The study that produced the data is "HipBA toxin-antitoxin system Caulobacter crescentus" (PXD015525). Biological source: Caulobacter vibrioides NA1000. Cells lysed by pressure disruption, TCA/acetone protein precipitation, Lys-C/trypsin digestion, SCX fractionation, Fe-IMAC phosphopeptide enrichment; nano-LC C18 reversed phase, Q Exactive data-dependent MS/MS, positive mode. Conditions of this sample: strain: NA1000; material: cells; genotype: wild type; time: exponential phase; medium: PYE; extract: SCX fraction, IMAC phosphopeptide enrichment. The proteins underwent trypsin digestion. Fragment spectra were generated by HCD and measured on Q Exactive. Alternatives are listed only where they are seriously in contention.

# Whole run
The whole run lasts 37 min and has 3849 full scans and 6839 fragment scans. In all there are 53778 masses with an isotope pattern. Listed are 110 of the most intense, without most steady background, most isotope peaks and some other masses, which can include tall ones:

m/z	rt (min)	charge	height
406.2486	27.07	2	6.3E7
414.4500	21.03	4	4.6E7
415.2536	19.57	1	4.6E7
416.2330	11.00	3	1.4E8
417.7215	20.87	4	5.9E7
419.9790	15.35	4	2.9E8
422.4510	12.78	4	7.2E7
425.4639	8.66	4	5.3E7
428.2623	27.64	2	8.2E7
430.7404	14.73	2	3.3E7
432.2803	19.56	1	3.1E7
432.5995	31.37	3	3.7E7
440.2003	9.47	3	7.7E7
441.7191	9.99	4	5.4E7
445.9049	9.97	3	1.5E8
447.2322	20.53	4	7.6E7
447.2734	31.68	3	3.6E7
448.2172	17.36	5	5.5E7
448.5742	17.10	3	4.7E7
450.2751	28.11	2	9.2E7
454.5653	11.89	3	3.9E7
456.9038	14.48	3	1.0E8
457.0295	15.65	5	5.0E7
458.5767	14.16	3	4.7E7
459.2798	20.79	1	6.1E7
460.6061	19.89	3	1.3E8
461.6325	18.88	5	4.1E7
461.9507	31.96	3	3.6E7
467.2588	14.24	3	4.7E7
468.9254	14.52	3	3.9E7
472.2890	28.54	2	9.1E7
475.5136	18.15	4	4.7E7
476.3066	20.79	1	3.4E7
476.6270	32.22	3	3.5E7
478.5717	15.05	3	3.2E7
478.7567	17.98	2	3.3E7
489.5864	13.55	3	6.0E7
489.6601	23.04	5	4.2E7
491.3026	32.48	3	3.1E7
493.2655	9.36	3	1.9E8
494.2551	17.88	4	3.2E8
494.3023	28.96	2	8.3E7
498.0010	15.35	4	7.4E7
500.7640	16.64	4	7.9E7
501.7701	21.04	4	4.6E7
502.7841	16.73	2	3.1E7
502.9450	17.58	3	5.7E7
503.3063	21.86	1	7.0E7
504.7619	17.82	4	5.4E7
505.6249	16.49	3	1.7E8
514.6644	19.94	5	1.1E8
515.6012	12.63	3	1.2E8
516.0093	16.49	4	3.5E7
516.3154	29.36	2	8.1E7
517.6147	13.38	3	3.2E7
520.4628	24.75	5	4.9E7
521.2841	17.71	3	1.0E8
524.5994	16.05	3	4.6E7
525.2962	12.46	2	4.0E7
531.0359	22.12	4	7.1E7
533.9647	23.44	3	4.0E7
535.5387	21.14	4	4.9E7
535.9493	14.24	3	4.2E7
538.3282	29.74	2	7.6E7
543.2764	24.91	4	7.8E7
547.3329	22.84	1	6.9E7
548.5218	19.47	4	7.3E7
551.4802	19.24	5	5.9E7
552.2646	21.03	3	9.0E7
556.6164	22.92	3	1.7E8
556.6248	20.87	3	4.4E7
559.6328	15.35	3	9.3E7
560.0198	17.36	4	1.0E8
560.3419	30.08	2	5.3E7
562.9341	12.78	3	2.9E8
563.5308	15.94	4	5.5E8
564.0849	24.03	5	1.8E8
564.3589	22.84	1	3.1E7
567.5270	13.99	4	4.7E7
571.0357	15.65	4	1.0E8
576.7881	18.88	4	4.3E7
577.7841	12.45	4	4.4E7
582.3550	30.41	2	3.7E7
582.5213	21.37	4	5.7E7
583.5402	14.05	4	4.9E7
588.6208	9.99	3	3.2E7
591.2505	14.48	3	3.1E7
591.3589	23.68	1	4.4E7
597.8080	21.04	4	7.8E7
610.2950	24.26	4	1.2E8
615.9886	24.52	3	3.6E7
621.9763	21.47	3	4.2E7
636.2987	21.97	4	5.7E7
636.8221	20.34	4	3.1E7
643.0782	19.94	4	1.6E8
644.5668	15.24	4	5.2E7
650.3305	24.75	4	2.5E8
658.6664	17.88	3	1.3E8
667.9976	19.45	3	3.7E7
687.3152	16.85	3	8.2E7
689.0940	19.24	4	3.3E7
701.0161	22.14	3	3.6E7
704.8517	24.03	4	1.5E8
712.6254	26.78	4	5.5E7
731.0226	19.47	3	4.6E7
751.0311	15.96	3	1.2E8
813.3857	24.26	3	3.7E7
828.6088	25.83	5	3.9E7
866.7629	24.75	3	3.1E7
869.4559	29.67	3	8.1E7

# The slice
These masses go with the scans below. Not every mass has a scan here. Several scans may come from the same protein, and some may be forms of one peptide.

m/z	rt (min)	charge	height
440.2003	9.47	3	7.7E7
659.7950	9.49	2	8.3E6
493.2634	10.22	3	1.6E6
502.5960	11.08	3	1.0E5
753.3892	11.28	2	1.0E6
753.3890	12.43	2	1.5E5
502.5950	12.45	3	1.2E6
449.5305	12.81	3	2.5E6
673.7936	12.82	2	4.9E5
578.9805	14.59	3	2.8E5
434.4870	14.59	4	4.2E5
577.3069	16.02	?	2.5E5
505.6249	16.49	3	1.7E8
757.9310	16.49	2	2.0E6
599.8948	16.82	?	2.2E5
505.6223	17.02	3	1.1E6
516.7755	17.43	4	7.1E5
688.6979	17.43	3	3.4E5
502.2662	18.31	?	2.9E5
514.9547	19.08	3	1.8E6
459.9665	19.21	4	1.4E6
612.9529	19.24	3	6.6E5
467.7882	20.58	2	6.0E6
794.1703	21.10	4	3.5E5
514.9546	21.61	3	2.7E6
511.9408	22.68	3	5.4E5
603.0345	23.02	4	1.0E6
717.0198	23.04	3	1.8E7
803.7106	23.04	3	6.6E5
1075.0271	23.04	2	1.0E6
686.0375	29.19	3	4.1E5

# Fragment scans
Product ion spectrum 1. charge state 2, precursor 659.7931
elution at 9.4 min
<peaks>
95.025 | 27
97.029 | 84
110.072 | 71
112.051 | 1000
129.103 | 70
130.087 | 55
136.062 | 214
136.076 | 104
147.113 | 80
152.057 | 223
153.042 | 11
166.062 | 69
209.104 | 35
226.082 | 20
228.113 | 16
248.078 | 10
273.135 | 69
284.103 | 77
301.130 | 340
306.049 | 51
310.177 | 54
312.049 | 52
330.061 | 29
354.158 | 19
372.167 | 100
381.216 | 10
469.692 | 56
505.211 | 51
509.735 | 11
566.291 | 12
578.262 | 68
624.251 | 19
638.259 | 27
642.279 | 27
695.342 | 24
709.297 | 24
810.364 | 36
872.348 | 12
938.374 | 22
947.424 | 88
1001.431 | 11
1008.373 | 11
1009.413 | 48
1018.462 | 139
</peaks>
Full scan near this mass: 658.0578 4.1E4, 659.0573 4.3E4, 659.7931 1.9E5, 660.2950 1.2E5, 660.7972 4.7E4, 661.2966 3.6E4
Rank 1: YHAHDEANAYK [99%]
Ions assigned:
147.113 y1
310.177 y2
381.216 y3
566.291 y5
695.342 y6
810.364 y7
947.424 y8
1018.462 y9
509.735 y9++
578.262 y10++
301.130 b2
372.167 b3
624.251 b5
938.374 b8
469.692 b8++
1009.413 b9
505.211 b9++
129.103 y1-H2O
130.087 y1-NH3
1001.431 y9-NH3
354.158 b3-H2O
273.135 a2
209.104 HA internal
110.072 immonium H
136.076 immonium Y

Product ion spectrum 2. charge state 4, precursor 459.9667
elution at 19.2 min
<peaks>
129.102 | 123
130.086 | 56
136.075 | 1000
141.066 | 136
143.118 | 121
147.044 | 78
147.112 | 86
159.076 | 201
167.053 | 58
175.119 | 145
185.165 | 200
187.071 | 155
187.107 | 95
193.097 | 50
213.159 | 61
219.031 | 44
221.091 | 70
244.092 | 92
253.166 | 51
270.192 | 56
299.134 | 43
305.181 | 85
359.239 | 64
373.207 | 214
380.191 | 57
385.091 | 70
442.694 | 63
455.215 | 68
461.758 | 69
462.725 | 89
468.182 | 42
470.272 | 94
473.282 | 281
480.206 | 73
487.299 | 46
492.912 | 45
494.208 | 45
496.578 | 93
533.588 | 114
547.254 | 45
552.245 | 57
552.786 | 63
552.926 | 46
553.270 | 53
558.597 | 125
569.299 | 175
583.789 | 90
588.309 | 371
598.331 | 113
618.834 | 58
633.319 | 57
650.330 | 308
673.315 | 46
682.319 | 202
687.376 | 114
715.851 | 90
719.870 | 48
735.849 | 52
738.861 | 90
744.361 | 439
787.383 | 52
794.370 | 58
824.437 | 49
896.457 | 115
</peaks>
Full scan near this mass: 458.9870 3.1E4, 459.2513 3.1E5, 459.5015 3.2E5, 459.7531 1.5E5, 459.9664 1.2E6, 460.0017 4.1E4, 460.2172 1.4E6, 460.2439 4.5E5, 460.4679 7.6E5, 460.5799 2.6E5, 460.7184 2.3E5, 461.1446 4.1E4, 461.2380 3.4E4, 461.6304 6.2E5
Rank 1: YGEGMGFRDHVDNAIR [99%]
Ions assigned:
175.119 y1
359.239 y3
473.282 y4
588.309 y5
687.376 y6
824.437 y7
650.330 y11++
715.851 y12++
744.361 y13++
496.578 y13+++
558.597 y15+++
221.091 b2
270.192 y2-H2O
735.849 y13-NH3++
193.097 a2
159.076 GE-CO internal
187.071 GE internal
244.092 GEG internal
136.075 immonium Y

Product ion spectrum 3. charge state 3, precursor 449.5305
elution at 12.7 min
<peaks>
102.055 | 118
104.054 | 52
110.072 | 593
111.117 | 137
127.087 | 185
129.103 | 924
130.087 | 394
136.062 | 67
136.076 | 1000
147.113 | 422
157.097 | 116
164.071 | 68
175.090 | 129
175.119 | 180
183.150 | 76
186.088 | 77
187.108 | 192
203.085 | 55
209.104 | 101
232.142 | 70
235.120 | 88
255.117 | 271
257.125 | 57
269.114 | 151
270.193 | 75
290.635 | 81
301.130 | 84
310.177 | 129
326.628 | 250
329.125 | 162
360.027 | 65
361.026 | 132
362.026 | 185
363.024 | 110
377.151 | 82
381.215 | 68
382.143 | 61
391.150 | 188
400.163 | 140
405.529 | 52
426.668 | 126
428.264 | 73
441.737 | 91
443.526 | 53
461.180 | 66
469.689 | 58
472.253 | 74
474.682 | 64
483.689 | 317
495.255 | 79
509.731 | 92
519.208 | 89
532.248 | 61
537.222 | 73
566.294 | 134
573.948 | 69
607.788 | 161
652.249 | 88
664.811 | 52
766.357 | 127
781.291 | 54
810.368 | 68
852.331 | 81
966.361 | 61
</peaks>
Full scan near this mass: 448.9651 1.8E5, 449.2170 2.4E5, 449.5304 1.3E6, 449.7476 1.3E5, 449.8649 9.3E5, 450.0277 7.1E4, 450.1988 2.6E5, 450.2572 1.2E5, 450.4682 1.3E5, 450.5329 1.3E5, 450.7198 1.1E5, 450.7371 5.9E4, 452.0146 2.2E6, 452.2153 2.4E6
Relative to scan 1, the neutral mass is about 28.00 Da heavier. The peaks in common include scan 1's y1, y2, y3, y5, y7 and y9++. Shifted by that mass, divided by the ion's charge: that scan's b2 to 329.125, b3 to 400.163, b5 to 652.249, b8++ to 483.689, b9++ to 519.208.
Rank 1: (fo)-YHAHDEANAYK [85%]; alternatively another sequence or form [15%]
Ions assigned:
147.113 y1
310.177 y2
381.215 y3
495.255 y4
566.294 y5
810.368 y7
509.731 y9++
329.125 b2
400.163 b3
537.222 b4
269.114 b4++
652.249 b5
326.628 b5++
781.291 b6
391.150 b6++
852.331 b7
426.668 b7++
483.689 b8++
519.208 b9++
129.103 y1-H2O
130.087 y1-NH3
382.143 b6-H2O++
474.682 b8-H2O++
164.071 a1
301.130 a2
443.526 precursor-H2O+++
186.088 AN internal
209.104 HA internal
257.125 ANA internal
102.055 immonium E
110.072 immonium H
136.076 immonium Y

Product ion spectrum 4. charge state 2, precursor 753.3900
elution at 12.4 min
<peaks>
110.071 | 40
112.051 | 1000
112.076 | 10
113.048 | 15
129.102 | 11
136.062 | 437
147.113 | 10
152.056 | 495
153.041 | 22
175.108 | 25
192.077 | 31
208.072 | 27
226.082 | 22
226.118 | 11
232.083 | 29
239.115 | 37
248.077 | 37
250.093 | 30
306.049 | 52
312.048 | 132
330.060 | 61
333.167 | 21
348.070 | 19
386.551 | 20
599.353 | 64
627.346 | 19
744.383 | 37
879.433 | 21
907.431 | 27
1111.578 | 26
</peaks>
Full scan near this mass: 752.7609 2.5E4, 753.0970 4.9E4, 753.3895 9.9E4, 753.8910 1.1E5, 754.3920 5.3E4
Rank 1: HTKPTQADPQGGIK(fo) [20%]; alternatively HTK(fo)PTQADPQGGIK [10%]; alternatively another sequence or form [70%]
These differ only in where the modification sits.
Ions assigned (top candidate):
175.108 y1
627.346 y6
239.115 b2
879.433 b8
744.383 precursor-H2O++
110.071 immonium H

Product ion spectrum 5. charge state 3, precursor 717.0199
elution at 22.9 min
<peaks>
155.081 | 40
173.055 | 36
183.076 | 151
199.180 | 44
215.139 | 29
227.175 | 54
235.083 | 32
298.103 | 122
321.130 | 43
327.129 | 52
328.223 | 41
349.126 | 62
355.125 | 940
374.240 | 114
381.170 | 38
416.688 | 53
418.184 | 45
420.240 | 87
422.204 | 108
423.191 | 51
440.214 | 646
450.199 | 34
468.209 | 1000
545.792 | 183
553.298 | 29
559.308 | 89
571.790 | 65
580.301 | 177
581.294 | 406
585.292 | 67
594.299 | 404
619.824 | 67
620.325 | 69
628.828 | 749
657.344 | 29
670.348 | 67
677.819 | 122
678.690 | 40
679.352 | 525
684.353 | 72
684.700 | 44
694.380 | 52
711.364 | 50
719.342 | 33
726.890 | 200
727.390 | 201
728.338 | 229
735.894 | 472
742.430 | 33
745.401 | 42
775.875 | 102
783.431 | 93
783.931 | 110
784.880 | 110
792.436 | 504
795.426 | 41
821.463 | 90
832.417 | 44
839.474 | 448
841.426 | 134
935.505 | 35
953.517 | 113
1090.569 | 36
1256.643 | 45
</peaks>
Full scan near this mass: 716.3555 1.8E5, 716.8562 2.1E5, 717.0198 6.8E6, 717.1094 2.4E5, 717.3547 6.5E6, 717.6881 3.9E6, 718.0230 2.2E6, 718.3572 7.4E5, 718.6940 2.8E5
Rank 1: (pyro)-QADGLLLTPS(ph)HNPPRDGGIK [99%]
Ions assigned:
374.240 y4
839.474 y8
420.240 y8++
953.517 y9
1090.569 y10
545.792 y10++
677.819 y12++
728.338 y13++
784.880 y14++
841.426 y15++
183.076 b2
298.103 b3
355.125 b4
468.209 b5
581.294 b6
694.380 b7
795.426 b8
821.463 y8-H2O
935.505 y9-H2O
580.301 y11-H3PO4++
1256.643 y12-H3PO4
628.828 y12-H3PO4++
679.352 y13-H3PO4++
719.342 y13-H2O++
735.894 y14-H3PO4++
775.875 y14-H2O++
792.436 y15-H3PO4++
832.417 y15-H2O++
450.199 b5-H2O
155.081 a2
327.129 a4
440.214 a5
553.298 a6
173.055 DG internal
199.180 LL-CO internal
215.139 LT internal
227.175 LL internal
328.223 LLT internal

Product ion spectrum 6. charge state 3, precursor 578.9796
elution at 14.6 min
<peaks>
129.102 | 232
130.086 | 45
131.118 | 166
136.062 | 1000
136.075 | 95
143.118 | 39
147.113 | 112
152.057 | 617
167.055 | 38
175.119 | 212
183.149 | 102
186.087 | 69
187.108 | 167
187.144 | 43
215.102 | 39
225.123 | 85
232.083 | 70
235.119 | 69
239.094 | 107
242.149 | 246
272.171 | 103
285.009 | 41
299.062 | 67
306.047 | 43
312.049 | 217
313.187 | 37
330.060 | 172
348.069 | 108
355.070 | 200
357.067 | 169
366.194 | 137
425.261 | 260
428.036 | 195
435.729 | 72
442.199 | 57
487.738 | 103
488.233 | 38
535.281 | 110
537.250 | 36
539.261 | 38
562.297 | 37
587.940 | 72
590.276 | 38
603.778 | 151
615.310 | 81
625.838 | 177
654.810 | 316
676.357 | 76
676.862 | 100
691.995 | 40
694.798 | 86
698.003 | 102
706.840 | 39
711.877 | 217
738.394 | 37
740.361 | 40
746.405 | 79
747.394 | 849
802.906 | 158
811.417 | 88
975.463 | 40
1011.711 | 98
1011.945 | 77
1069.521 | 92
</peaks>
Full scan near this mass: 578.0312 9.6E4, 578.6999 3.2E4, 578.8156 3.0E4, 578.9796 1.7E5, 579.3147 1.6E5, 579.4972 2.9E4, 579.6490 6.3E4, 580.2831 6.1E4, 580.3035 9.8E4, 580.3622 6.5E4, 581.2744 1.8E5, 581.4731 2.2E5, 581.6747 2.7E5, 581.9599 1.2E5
Rank 1: LQAATPVTREQDHLR [99%]
Ions assigned:
175.119 y1
425.261 y3
625.838 y10++
676.357 y11++
711.877 y12++
747.394 y13++
811.417 y14++
242.149 b2
313.187 b3
738.394 y13-H2O++
802.906 y14-NH3++
225.123 b2-NH3
676.862 y11++ isotope

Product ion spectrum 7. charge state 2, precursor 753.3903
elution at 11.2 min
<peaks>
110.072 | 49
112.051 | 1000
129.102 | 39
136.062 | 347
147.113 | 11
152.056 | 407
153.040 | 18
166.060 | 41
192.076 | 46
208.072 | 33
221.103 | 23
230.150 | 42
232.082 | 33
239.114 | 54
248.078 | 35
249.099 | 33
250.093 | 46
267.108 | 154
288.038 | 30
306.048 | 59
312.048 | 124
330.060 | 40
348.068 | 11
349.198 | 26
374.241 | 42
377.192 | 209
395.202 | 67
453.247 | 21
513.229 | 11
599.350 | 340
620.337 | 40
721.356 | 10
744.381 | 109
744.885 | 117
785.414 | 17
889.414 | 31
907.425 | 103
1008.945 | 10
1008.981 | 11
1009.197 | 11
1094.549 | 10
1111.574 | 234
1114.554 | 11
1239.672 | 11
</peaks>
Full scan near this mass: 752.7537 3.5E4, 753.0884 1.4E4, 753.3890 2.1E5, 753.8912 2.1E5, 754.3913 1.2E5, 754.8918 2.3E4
Rank 1: (fo)-HTKPTQADPQGGIK [85%]; alternatively another sequence or form [15%]
Ions assigned:
147.113 y1
374.241 y4
599.350 y6
785.414 y8
1111.574 y11
1239.672 y12
620.337 y12++
166.060 b1
267.108 b2
395.202 b3
721.356 b6
907.425 b8
129.102 y1-H2O
1094.549 y11-NH3
249.099 b2-H2O
377.192 b3-H2O
889.414 b8-H2O
239.114 a2
744.381 precursor-H2O++
230.150 TK internal
453.247 PQGGI internal
513.229 PTQAD internal
110.072 immonium H
744.885 precursor-H2O++ isotope

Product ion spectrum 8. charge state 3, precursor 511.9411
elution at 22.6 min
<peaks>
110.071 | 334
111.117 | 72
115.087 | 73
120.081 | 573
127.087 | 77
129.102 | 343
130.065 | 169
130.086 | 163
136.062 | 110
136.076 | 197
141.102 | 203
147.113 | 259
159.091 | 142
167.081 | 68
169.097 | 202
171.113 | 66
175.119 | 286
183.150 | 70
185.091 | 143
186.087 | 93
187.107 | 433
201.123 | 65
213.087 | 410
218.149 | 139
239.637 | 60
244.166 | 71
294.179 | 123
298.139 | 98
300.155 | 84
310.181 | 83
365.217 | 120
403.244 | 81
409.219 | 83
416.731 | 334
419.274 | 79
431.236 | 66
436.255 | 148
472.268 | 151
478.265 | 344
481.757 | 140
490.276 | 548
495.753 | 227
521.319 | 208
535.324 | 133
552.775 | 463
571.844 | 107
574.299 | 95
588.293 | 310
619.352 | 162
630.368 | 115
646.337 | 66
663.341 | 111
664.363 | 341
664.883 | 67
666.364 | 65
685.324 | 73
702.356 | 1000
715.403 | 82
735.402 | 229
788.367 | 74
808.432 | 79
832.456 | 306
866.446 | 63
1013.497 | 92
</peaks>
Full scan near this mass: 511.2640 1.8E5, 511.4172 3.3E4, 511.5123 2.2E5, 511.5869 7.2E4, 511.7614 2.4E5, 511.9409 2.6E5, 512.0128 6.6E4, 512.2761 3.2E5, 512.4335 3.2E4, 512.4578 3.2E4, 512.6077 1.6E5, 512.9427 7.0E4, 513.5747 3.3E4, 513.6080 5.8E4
Rank 1: RVFSPDPAEVAFAK [99%]
Ions assigned:
147.113 y1
218.149 y2
365.217 y3
436.255 y4
535.324 y5
664.363 y6
735.402 y7
832.456 y8
416.731 y8++
403.244 b3
490.276 b4
702.356 b6
129.102 y1-H2O
130.086 y1-NH3
201.123 y2-NH3
120.081 b2-NH3++
472.268 b4-H2O
685.324 b6-NH3
298.139 PAE internal
300.155 AEV internal

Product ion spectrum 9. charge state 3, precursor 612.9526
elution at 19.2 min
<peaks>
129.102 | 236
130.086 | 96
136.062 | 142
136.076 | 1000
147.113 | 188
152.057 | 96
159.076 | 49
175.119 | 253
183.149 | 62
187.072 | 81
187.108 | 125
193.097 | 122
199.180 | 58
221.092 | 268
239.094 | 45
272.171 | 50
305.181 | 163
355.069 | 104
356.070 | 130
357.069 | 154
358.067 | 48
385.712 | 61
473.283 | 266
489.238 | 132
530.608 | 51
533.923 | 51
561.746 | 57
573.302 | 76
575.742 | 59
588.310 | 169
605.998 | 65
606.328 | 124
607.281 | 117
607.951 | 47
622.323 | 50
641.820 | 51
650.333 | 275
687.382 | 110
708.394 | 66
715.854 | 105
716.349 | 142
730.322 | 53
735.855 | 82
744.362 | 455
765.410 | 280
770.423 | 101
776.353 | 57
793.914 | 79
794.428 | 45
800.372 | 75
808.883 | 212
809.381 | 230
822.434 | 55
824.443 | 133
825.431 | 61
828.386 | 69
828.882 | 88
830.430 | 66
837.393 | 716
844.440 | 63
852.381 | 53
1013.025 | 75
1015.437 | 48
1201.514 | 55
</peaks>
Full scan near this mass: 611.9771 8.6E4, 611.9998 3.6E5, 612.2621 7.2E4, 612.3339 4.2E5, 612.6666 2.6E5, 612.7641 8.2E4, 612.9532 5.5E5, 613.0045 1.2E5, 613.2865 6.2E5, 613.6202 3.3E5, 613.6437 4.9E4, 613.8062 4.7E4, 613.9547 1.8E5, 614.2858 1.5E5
Same neutral mass as scan 2, in a different charge state and at about the same time. Recurring here: scan 2's y1, y4, y5, y6, y7, y11++, y12++ and y13++.
Rank 1: YGEGMGFRDHVDNAIR [99%]
Ions assigned:
175.119 y1
473.283 y4
588.310 y5
687.382 y6
824.443 y7
650.333 y11++
715.854 y12++
744.362 y13++
808.883 y14++
837.393 y15++
221.092 b2
575.742 b10++
641.820 y11-NH3++
735.855 y13-NH3++
800.372 y14-NH3++
828.386 y15-H2O++
828.882 y15-NH3++
193.097 a2
607.281 precursor-NH3+++
159.076 GE-CO internal
187.072 GE internal
136.076 immonium Y
716.349 y12++ isotope
809.381 y14++ isotope

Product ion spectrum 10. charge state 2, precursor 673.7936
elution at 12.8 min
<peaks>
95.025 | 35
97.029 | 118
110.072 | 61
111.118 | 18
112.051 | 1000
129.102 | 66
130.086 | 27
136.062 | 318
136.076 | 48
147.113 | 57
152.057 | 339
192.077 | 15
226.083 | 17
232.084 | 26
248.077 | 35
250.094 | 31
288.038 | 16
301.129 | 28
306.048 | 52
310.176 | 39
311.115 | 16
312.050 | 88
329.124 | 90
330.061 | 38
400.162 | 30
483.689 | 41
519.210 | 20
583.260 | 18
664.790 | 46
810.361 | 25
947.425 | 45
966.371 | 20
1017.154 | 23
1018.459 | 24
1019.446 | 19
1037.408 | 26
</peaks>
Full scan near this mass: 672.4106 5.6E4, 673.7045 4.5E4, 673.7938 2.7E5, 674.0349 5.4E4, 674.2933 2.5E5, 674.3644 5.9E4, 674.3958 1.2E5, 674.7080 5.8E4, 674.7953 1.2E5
The same neutral mass as scan 3, in a different charge state and at about the same time. The peaks in common include scan 3's b2, b3, b8++, b9++, y1, y2 and y7.
Rank 1: (fo)-YHAHDEANAYK [80%]; alternatively another sequence or form [20%]
Ions assigned:
147.113 y1
310.176 y2
810.361 y7
947.425 y8
1018.459 y9
329.124 b2
400.162 b3
966.371 b8
483.689 b8++
1037.408 b9
519.210 b9++
129.102 y1-H2O
130.086 y1-NH3
311.115 b2-H2O
301.129 a2
664.790 precursor-H2O++
110.072 immonium H
136.076 immonium Y

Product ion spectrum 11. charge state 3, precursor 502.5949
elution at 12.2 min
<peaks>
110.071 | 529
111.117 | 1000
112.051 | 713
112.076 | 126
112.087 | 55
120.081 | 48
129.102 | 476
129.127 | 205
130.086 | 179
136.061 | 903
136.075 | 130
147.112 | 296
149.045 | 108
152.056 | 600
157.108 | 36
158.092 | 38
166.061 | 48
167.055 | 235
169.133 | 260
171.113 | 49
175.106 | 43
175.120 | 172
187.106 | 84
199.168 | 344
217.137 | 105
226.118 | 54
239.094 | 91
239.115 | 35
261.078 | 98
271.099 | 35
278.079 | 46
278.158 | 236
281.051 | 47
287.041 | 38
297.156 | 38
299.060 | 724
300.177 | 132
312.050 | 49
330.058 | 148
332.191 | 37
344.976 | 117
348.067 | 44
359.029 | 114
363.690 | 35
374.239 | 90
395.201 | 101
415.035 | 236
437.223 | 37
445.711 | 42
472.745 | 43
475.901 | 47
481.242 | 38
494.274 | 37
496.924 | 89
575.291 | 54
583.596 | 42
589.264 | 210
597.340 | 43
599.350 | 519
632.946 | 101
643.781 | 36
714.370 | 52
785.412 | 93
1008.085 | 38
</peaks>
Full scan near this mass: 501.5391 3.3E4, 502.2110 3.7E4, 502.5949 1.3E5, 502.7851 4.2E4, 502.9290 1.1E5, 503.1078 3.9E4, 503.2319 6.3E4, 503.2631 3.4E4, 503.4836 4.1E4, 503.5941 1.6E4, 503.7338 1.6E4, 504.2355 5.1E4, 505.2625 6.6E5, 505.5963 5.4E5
The same neutral mass as scan 7, at another charge. Shared peaks include scan 7's b1, b3, y1, y4, y6 and y8.
Rank 1: (fo)-HTKPTQADPQGGIK [70%]; alternatively HTK(fo)PTQADPQGGIK [5%]; alternatively another sequence or form [25%]
These differ only in where the modification sits.
Ions assigned (top candidate):
147.112 y1
374.239 y4
599.350 y6
300.177 y6++
714.370 y7
785.412 y8
166.061 b1
395.201 b3
297.156 b5++
129.102 y1-H2O
130.086 y1-NH3
575.291 b5-H2O
239.115 a2
496.924 precursor-NH3+++
110.071 immonium H

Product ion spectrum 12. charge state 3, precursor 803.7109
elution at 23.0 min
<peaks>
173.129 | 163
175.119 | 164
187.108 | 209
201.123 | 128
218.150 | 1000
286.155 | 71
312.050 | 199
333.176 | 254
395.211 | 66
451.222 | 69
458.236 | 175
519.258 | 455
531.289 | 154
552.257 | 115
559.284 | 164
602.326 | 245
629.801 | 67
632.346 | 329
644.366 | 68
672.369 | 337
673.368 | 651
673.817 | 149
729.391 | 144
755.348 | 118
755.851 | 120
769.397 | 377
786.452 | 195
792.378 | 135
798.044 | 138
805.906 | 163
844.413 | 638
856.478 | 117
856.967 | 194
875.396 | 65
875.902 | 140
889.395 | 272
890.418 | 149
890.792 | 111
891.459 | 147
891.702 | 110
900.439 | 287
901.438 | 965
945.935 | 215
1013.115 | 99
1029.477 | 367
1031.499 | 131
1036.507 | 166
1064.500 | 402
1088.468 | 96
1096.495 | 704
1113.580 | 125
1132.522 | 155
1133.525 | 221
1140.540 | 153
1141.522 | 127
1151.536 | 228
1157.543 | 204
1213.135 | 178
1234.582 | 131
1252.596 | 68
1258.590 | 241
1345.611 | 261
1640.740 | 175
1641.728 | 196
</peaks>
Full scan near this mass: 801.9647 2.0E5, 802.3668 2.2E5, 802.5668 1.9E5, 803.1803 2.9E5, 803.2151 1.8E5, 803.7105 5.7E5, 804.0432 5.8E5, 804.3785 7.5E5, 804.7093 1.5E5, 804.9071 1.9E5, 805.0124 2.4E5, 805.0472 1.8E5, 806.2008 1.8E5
Rank 1: TRAETIGDGYSTQEMHLWDAK [99%]
Ions assigned:
218.150 y2
333.176 y3
519.258 y4
632.346 y5
769.397 y6
900.439 y7
1029.477 y8
1157.543 y9
1258.590 y10
629.801 y10++
1345.611 y11
458.236 b4
559.284 b5
672.369 b6
729.391 b7
844.413 b8
901.438 b9
451.222 b9++
1064.500 b10
1151.536 b11
1252.596 b12
755.348 b14++
1640.740 b15
889.395 b16++
945.935 b17++
1096.495 b19++
201.123 y2-NH3
1133.525 b11-H2O
1234.582 b12-H2O
531.289 a5
1036.507 a10
798.044 precursor-NH3+++
552.257 HLWD internal
755.851 b14++ isotope

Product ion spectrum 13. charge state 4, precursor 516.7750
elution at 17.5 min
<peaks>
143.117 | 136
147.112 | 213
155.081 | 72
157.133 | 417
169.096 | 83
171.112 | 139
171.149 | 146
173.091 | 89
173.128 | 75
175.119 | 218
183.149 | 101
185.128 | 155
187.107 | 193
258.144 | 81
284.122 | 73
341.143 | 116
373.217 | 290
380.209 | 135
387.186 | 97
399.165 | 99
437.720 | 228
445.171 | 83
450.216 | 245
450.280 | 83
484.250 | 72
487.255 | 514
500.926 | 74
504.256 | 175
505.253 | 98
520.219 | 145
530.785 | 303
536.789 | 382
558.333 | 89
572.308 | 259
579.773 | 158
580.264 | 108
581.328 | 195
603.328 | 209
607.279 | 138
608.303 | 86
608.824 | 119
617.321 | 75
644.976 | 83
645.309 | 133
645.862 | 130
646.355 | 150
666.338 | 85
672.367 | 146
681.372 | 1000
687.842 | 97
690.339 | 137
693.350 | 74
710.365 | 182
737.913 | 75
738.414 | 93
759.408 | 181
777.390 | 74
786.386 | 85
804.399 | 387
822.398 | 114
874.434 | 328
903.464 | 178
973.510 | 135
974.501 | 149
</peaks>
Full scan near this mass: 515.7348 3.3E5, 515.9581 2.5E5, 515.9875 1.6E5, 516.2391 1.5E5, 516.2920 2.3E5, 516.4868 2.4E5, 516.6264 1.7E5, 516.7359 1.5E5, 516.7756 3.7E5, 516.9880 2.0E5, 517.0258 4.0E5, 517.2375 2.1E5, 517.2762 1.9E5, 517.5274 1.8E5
Rank 1: EAALHVSNVAVVDSNGKPTR [99%]
Ions assigned:
175.119 y1
373.217 y3
558.333 y5
672.367 y6
759.408 y7
380.209 y7++
874.434 y8
437.720 y8++
973.510 y9
487.255 y9++
536.789 y10++
572.308 y11++
822.398 b8
504.256 b5-H2O
603.328 b6-H2O
804.399 b8-H2O
903.464 b9-H2O
974.501 b10-H2O
173.091 a2

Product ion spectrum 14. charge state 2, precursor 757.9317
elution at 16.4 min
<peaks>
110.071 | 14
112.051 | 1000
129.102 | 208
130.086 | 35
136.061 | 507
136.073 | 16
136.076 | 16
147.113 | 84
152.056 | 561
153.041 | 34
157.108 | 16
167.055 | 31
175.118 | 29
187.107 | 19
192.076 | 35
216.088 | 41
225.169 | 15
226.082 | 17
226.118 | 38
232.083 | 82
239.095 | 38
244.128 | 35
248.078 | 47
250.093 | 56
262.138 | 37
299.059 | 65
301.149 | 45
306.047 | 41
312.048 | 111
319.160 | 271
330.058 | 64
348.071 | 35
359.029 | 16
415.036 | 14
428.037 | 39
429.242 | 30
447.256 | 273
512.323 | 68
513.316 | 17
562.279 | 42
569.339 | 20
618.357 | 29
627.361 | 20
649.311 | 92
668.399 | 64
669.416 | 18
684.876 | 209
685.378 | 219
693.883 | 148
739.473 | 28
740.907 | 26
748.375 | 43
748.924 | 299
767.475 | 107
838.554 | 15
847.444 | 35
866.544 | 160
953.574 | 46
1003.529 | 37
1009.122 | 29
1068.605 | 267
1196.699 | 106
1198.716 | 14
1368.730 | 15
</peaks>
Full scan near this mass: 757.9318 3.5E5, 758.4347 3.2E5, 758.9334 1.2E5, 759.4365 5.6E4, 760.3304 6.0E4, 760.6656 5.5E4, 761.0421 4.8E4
Rank 1: RILEGVVVSDKGDK [99%]
Ions assigned:
147.113 y1
262.138 y2
319.160 y3
447.256 y4
562.279 y5
649.311 y6
748.375 y7
847.444 y8
1003.529 y10
512.323 b4
569.339 b5
668.399 b6
767.475 b7
866.544 b8
953.574 b9
1068.605 b10
1196.699 b11
627.361 b12++
1368.730 b13
684.876 b13++
129.102 y1-H2O
130.086 y1-NH3
244.128 y2-H2O
301.149 y3-H2O
429.242 y4-H2O
618.357 b12-H2O++
838.554 a8
748.924 precursor-H2O++
685.378 b13++ isotope

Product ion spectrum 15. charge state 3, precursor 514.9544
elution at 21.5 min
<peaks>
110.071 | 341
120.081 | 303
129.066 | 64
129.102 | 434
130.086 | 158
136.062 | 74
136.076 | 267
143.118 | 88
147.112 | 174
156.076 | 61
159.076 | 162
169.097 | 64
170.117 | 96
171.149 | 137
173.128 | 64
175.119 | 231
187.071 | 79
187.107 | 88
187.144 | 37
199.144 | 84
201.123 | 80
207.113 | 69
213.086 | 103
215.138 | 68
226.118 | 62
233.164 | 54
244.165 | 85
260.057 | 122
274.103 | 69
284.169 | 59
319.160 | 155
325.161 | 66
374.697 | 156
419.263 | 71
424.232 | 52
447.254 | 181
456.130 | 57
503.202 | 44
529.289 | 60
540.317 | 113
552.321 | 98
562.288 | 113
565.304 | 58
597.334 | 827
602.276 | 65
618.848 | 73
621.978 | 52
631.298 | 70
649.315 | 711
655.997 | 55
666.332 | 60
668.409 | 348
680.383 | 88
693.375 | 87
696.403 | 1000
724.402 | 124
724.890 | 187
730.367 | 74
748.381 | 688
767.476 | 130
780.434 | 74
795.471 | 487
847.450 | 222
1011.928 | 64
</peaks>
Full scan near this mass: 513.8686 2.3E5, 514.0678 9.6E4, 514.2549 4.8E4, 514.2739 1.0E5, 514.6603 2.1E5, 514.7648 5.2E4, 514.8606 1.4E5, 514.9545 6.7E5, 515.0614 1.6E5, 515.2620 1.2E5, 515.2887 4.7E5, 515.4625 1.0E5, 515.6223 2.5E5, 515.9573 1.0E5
Relative to scan 14, the neutral mass is about 27.99 Da heavier. The peaks in common include that scan's y1, y3, y4, y5, y6, y7 and y8. Moved by the same mass: scan 14's b4 to 540.317, b5 to 597.334, b6 to 696.403, b7 to 795.471.
Rank 1: (fo)-RILEGVVVSDKGDK [80%]; alternatively another sequence or form [20%]
Ions assigned:
147.112 y1
319.160 y3
447.254 y4
562.288 y5
649.315 y6
325.161 y6++
748.381 y7
374.697 y7++
847.450 y8
424.232 y8++
540.317 b4
597.334 b5
696.403 b6
795.471 b7
129.102 y1-H2O
130.086 y1-NH3
631.298 y6-H2O
730.367 y7-H2O
668.409 a6
767.476 a7
159.076 EG-CO internal
169.097 VS-H2O internal
171.149 VV-CO internal
187.071 EG internal
187.107 VS internal
199.144 VV internal

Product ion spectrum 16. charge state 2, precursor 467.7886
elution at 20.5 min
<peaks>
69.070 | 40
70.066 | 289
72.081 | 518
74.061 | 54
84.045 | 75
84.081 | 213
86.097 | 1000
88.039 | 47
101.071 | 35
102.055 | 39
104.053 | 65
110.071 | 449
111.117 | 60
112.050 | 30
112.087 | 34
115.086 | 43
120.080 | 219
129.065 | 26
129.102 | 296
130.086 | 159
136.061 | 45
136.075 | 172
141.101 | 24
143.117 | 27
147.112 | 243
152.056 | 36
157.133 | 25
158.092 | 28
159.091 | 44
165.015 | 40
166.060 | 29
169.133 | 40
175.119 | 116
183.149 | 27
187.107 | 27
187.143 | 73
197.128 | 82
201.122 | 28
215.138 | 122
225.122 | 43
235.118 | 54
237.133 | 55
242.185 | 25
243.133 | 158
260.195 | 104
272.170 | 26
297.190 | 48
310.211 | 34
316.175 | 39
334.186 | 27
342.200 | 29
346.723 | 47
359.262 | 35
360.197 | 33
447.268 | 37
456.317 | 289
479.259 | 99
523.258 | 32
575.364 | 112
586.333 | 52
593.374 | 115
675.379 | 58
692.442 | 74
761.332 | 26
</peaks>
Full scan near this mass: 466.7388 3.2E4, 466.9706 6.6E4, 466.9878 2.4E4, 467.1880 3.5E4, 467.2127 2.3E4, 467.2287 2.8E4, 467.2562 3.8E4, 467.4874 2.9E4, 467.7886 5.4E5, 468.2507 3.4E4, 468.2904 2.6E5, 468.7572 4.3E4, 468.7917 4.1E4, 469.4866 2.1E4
Rank 1: (fo)-TIVHPVLK [85%]; alternatively another sequence or form [15%]
Ions assigned:
147.112 y1
260.195 y2
359.262 y3
456.317 y4
593.374 y5
297.190 y5++
692.442 y6
346.723 y6++
243.133 b2
342.200 b3
479.259 b4
675.379 b6
129.102 y1-H2O
130.086 y1-NH3
242.185 y2-H2O
225.122 b2-H2O
102.055 a1
215.138 a2
169.133 PV-CO internal
197.128 PV internal
235.118 HP internal
237.133 VH internal
310.211 PVL internal
334.186 VHP internal
447.268 IVHP internal
70.066 immonium P
72.081 immonium V
74.061 immonium T
84.081 immonium K-NH3
86.097 immonium L/I
110.071 immonium H

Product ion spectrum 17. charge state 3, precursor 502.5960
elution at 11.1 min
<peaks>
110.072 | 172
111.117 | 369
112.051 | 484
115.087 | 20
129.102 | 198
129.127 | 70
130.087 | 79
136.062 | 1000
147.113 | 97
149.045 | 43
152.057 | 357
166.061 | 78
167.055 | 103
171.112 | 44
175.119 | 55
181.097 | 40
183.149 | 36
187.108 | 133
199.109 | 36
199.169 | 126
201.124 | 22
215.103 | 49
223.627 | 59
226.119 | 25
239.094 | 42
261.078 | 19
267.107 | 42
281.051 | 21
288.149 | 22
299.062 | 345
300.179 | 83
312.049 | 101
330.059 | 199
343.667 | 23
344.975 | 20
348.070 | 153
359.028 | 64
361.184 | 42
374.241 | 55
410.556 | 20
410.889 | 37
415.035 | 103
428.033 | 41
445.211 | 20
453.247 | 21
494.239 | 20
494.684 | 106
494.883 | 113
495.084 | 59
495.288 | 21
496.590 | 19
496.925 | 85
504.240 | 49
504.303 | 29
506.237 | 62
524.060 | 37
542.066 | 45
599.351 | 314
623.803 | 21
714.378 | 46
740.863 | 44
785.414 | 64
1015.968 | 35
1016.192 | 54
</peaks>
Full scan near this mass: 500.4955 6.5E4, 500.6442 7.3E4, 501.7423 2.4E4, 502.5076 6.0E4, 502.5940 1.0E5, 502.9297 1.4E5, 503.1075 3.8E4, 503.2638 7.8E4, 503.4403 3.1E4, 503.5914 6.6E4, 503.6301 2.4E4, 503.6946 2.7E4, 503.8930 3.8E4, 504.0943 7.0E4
Same neutral mass as scan 7, in a different charge state and at about the same time. The peaks in common include that scan's b1, b2, y1, y4, y6 and y8.
Rank 1: (fo)-HTKPTQADPQGGIK [70%]; alternatively another sequence or form [30%]
Ions assigned:
147.113 y1
374.241 y4
599.351 y6
300.179 y6++
714.378 y7
785.414 y8
166.061 b1
267.107 b2
361.184 b6++
129.102 y1-H2O
130.087 y1-NH3
288.149 b5-H2O++
445.211 b8-H2O++
496.590 precursor-H2O+++
496.925 precursor-NH3+++
110.072 immonium H

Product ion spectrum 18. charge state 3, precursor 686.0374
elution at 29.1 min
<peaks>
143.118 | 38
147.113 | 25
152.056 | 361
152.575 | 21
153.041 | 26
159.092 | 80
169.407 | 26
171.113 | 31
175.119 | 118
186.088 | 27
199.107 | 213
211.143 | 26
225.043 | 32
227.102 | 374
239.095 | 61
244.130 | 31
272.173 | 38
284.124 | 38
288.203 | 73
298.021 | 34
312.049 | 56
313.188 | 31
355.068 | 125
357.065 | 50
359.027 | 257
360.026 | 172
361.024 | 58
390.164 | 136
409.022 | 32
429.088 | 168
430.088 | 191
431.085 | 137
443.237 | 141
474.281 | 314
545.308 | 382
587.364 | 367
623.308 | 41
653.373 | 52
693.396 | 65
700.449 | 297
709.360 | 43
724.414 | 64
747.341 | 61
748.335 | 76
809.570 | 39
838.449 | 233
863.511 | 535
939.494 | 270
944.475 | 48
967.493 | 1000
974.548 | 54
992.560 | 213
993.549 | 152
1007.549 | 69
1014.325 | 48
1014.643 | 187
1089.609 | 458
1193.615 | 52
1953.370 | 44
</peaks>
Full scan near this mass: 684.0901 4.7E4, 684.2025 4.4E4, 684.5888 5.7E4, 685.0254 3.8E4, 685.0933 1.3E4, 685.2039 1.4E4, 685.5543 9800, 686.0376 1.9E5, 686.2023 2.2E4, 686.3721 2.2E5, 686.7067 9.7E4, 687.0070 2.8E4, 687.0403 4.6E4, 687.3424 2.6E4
Rank 1: AGGTRPLAGGEPEYLLWIR [99%]
Ions assigned:
175.119 y1
288.203 y2
474.281 y3
587.364 y4
700.449 y5
863.511 y6
992.560 y7
1089.609 y8
545.308 y8++
186.088 b3
443.237 b5
653.373 b7
724.414 b8
838.449 b10
967.493 b11
974.548 y7-H2O
939.494 a11
199.107 EP-CO internal
211.143 PL internal
227.102 EP internal
284.124 GEP internal
390.164 PEY internal
159.092 immonium W

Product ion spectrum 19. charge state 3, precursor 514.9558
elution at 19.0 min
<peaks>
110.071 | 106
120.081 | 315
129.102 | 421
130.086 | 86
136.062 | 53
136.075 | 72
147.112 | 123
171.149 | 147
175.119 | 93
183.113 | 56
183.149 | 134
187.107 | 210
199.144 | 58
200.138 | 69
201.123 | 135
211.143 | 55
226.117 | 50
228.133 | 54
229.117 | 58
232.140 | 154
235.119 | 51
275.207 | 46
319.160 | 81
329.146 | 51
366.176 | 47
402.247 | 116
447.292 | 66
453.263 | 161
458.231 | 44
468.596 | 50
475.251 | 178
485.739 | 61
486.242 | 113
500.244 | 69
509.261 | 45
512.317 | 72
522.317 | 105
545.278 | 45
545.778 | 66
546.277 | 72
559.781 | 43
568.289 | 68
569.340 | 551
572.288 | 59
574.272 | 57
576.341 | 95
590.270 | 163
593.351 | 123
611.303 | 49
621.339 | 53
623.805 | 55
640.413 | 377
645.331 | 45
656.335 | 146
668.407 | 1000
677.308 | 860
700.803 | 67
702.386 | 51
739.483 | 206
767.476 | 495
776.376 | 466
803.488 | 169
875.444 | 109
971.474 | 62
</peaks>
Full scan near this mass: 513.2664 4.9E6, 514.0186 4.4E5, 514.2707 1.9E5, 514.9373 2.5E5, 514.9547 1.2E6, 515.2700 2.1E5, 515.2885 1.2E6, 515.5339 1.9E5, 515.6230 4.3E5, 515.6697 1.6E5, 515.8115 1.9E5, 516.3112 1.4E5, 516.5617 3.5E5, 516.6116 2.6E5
Against scan 14, the neutral mass is about 28.00 Da heavier. The peaks in common include scan 14's b4, b5, b6, b7, y1 and y3. Shifted by that mass: that scan's y4 to 475.251, y6 to 677.308, y7 to 776.376, y8 to 875.444.
Rank 1: RILEGVVVSDK(fo)GDK [90%]
Ions assigned:
147.112 y1
319.160 y3
475.251 y4
677.308 y6
776.376 y7
875.444 y8
512.317 b4
569.340 b5
668.407 b6
767.476 b7
129.102 y1-H2O
130.086 y1-NH3
640.413 a6
739.483 a7
171.149 VV-CO internal
187.107 VS internal
199.144 VV internal
329.146 DK(fo)G internal

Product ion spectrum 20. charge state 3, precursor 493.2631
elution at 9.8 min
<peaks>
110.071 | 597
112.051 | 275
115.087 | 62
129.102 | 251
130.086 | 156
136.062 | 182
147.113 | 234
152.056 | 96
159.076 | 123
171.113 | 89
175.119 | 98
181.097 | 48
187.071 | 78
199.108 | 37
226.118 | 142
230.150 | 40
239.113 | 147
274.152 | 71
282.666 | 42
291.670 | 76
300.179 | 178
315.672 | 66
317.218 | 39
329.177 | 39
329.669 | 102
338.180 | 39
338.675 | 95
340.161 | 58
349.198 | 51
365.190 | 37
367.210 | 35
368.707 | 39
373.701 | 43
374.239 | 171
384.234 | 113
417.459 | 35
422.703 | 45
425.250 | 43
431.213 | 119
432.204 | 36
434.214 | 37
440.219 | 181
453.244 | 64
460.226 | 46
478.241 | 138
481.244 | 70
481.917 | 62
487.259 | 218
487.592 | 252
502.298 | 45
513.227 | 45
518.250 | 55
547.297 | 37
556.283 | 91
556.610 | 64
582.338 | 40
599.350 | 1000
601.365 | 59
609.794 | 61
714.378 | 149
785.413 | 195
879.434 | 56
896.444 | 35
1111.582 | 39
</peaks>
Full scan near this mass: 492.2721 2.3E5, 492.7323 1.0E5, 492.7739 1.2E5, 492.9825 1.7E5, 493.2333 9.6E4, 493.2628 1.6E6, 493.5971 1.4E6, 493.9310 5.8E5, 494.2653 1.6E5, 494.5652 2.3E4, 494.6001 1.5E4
Compared with scan 7, this peptide measures about 28.00 Da lighter. The peaks in common include scan 7's y1, y4, y6, y8 and y11. Shifted by that mass: that scan's b2 to 239.113, b3 to 367.210, b8 to 879.434.
Rank 1: HTKPTQADPQGGIK [99%]
Ions assigned:
147.113 y1
317.218 y3
374.239 y4
502.298 y5
599.350 y6
300.179 y6++
714.378 y7
785.413 y8
1111.582 y11
239.113 b2
367.210 b3
879.434 b8
440.219 b8++
609.794 b12++
129.102 y1-H2O
130.086 y1-NH3
896.444 y9-NH3
349.198 b3-H2O
547.297 b5-H2O
274.152 b5-H2O++
338.180 b6-H2O++
338.675 b6-NH3++
373.701 b7-H2O++
431.213 b8-H2O++
487.259 precursor-H2O+++
487.592 precursor-NH3+++
159.076 AD-CO internal
171.113 GI internal
181.097 PT-H2O internal
187.071 AD internal
199.108 PT internal
226.118 PQ internal
230.150 TK internal
340.161 PQGG internal
453.244 PQGGI internal
513.227 PTQAD internal
110.071 immonium H

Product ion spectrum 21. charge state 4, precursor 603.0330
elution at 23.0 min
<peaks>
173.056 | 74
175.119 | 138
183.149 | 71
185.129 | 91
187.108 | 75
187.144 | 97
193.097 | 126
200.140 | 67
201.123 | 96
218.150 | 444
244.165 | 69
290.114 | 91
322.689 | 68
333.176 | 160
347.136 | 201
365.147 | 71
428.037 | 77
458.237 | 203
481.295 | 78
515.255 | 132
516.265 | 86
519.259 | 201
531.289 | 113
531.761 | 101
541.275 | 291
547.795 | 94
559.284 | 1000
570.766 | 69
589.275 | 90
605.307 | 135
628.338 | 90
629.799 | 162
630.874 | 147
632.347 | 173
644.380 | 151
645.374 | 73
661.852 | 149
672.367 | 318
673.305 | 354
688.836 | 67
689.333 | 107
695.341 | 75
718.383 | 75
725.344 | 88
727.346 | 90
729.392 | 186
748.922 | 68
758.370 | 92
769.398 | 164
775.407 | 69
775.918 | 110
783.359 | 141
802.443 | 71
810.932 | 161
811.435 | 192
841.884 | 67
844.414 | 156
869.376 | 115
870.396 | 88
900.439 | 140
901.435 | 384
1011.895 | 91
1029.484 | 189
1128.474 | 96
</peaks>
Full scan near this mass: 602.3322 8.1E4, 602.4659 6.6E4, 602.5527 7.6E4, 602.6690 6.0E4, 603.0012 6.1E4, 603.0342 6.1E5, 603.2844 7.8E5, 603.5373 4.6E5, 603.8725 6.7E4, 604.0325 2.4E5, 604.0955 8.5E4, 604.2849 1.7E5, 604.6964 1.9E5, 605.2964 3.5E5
Same neutral mass as scan 12, at another charge and at about the same time. Recurring here: that scan's y2, y3, y4, y5, y6, y7, y8 and y10++.
Rank 1: TRAETIGDGYSTQEMHLWDAK [99%]
Ions assigned:
218.150 y2
333.176 y3
519.259 y4
632.347 y5
769.398 y6
900.439 y7
1029.484 y8
515.255 y8++
629.799 y10++
673.305 y11++
783.359 y13++
869.376 y15++
458.237 b4
559.284 b5
672.367 b6
729.392 b7
844.414 b8
901.435 b9
200.140 y2-H2O
201.123 y2-NH3
570.766 y9-NH3++
541.275 b5-H2O
531.289 a5
173.056 GD internal

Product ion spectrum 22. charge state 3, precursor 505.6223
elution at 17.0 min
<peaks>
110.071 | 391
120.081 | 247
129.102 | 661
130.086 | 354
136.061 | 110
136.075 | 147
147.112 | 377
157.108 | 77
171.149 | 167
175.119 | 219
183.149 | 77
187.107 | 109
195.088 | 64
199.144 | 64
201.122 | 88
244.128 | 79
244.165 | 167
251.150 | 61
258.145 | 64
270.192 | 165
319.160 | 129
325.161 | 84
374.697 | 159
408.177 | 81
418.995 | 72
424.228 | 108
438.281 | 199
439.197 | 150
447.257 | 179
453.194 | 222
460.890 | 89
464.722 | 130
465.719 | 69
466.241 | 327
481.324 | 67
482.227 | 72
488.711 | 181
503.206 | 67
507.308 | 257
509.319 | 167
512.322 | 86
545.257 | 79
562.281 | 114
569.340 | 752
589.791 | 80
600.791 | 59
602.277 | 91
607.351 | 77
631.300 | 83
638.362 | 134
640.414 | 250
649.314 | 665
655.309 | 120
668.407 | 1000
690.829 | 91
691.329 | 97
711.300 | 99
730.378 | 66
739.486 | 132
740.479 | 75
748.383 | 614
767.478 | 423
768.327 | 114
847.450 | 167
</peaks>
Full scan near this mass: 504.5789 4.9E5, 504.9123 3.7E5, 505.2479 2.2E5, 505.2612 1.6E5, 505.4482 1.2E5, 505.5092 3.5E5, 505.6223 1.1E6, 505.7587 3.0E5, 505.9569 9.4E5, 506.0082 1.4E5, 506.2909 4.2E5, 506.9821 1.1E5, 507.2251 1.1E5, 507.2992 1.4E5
The same neutral mass as scan 14, in a different charge state. Recurring here: scan 14's b7, y1, y3, y4, y5, y6, y7 and y8.
Rank 1: RILEGVVVSDKGDK [99%]
Ions assigned:
147.112 y1
319.160 y3
447.257 y4
562.281 y5
649.314 y6
325.161 y6++
748.383 y7
374.697 y7++
847.450 y8
424.228 y8++
270.192 b2
512.322 b4
569.340 b5
668.407 b6
767.478 b7
129.102 y1-H2O
130.086 y1-NH3
244.128 y2-H2O
545.257 y5-NH3
631.300 y6-H2O
730.378 y7-H2O
640.414 a6
739.486 a7
171.149 VV-CO internal
187.107 VS internal
199.144 VV internal

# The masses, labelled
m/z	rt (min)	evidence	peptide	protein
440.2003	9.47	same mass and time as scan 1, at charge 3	YHAHDEANAYK	rpsQ
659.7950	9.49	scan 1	YHAHDEANAYK	rpsQ
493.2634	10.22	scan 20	HTKPTQADPQGGIK	rplX
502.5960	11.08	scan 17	(fo)-HTKPTQADPQGGIK (uncertain)	rplX, if the peptide is right
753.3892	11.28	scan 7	(fo)-HTKPTQADPQGGIK	rplX
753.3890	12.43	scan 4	HTKPTQADPQGGIK(fo) (only a guess)	rplX, if the peptide is right
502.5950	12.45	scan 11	(fo)-HTKPTQADPQGGIK (uncertain)	rplX, if the peptide is right
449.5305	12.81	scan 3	(fo)-YHAHDEANAYK	rpsQ
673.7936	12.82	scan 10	(fo)-YHAHDEANAYK (uncertain)	rpsQ, if the peptide is right
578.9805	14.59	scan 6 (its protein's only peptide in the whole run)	LQAATPVTREQDHLR	Aspartate racemase (A0A0H3C877) (rests on one peptide)
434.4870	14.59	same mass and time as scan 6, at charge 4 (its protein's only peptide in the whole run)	LQAATPVTREQDHLR	Aspartate racemase (A0A0H3C877) (rests on one peptide)
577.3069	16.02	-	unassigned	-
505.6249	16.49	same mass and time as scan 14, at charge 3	RILEGVVVSDKGDK	rpsQ
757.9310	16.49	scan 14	RILEGVVVSDKGDK	rpsQ
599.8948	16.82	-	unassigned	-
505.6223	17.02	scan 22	RILEGVVVSDKGDK	rpsQ
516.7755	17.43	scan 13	EAALHVSNVAVVDSNGKPTR	rplX
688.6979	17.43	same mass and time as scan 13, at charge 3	EAALHVSNVAVVDSNGKPTR	rplX
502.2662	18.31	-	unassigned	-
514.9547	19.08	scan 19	RILEGVVVSDK(fo)GDK	rpsQ
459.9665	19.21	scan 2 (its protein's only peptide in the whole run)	YGEGMGFRDHVDNAIR	CC_0027 (rests on one peptide)
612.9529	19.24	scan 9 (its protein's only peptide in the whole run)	YGEGMGFRDHVDNAIR	CC_0027 (rests on one peptide)
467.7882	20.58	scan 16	(fo)-TIVHPVLK	rpsQ
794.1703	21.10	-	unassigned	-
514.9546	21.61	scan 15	(fo)-RILEGVVVSDKGDK (uncertain)	rpsQ, if the peptide is right
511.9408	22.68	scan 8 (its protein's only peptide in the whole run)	RVFSPDPAEVAFAK	Citrate lyase beta subunit (A0A0H3CAR4) (rests on one peptide)
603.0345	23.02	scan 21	TRAETIGDGYSTQEMHLWDAK	Acyl-CoA thioesterase II (A0A0H3CCF3)
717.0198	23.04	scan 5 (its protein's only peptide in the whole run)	(pyro)-QADGLLLTPS(ph)HNPPRDGGIK	Phosphoglucomutase (A0A0H3C2P3) (rests on one peptide)
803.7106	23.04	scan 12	TRAETIGDGYSTQEMHLWDAK	Acyl-CoA thioesterase II (A0A0H3CCF3)
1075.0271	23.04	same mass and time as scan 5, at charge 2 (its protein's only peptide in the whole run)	(pyro)-QADGLLLTPS(ph)HNPPRDGGIK	Phosphoglucomutase (A0A0H3C2P3) (rests on one peptide)
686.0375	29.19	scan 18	AGGTRPLAGGEPEYLLWIR	Acyl-CoA thioesterase II (A0A0H3CCF3)

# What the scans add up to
- Scans 1, 3, 14, 16, 19 and 22: 3 peptides of Small ribosomal subunit protein uS17 (rpsQ, B8H4E3). These scans cover residues 4-17, 26-33 and 42-52 of its 79 residues. Scans 10 and 15 may belong here too.
- Scans 7, 13 and 20: 2 peptides of Large ribosomal subunit protein uL24 (rplX, B8H4E5). These scans cover residues 46-59 and 62-81 of its 104 residues. Scans 4, 11 and 17 may belong here too.
- Scans 12, 18 and 21: 2 peptides of Acyl-CoA thioesterase II (CCNA_02557, A0A0H3CCF3). These scans cover residues 151-169 and 227-247 of its 262 residues.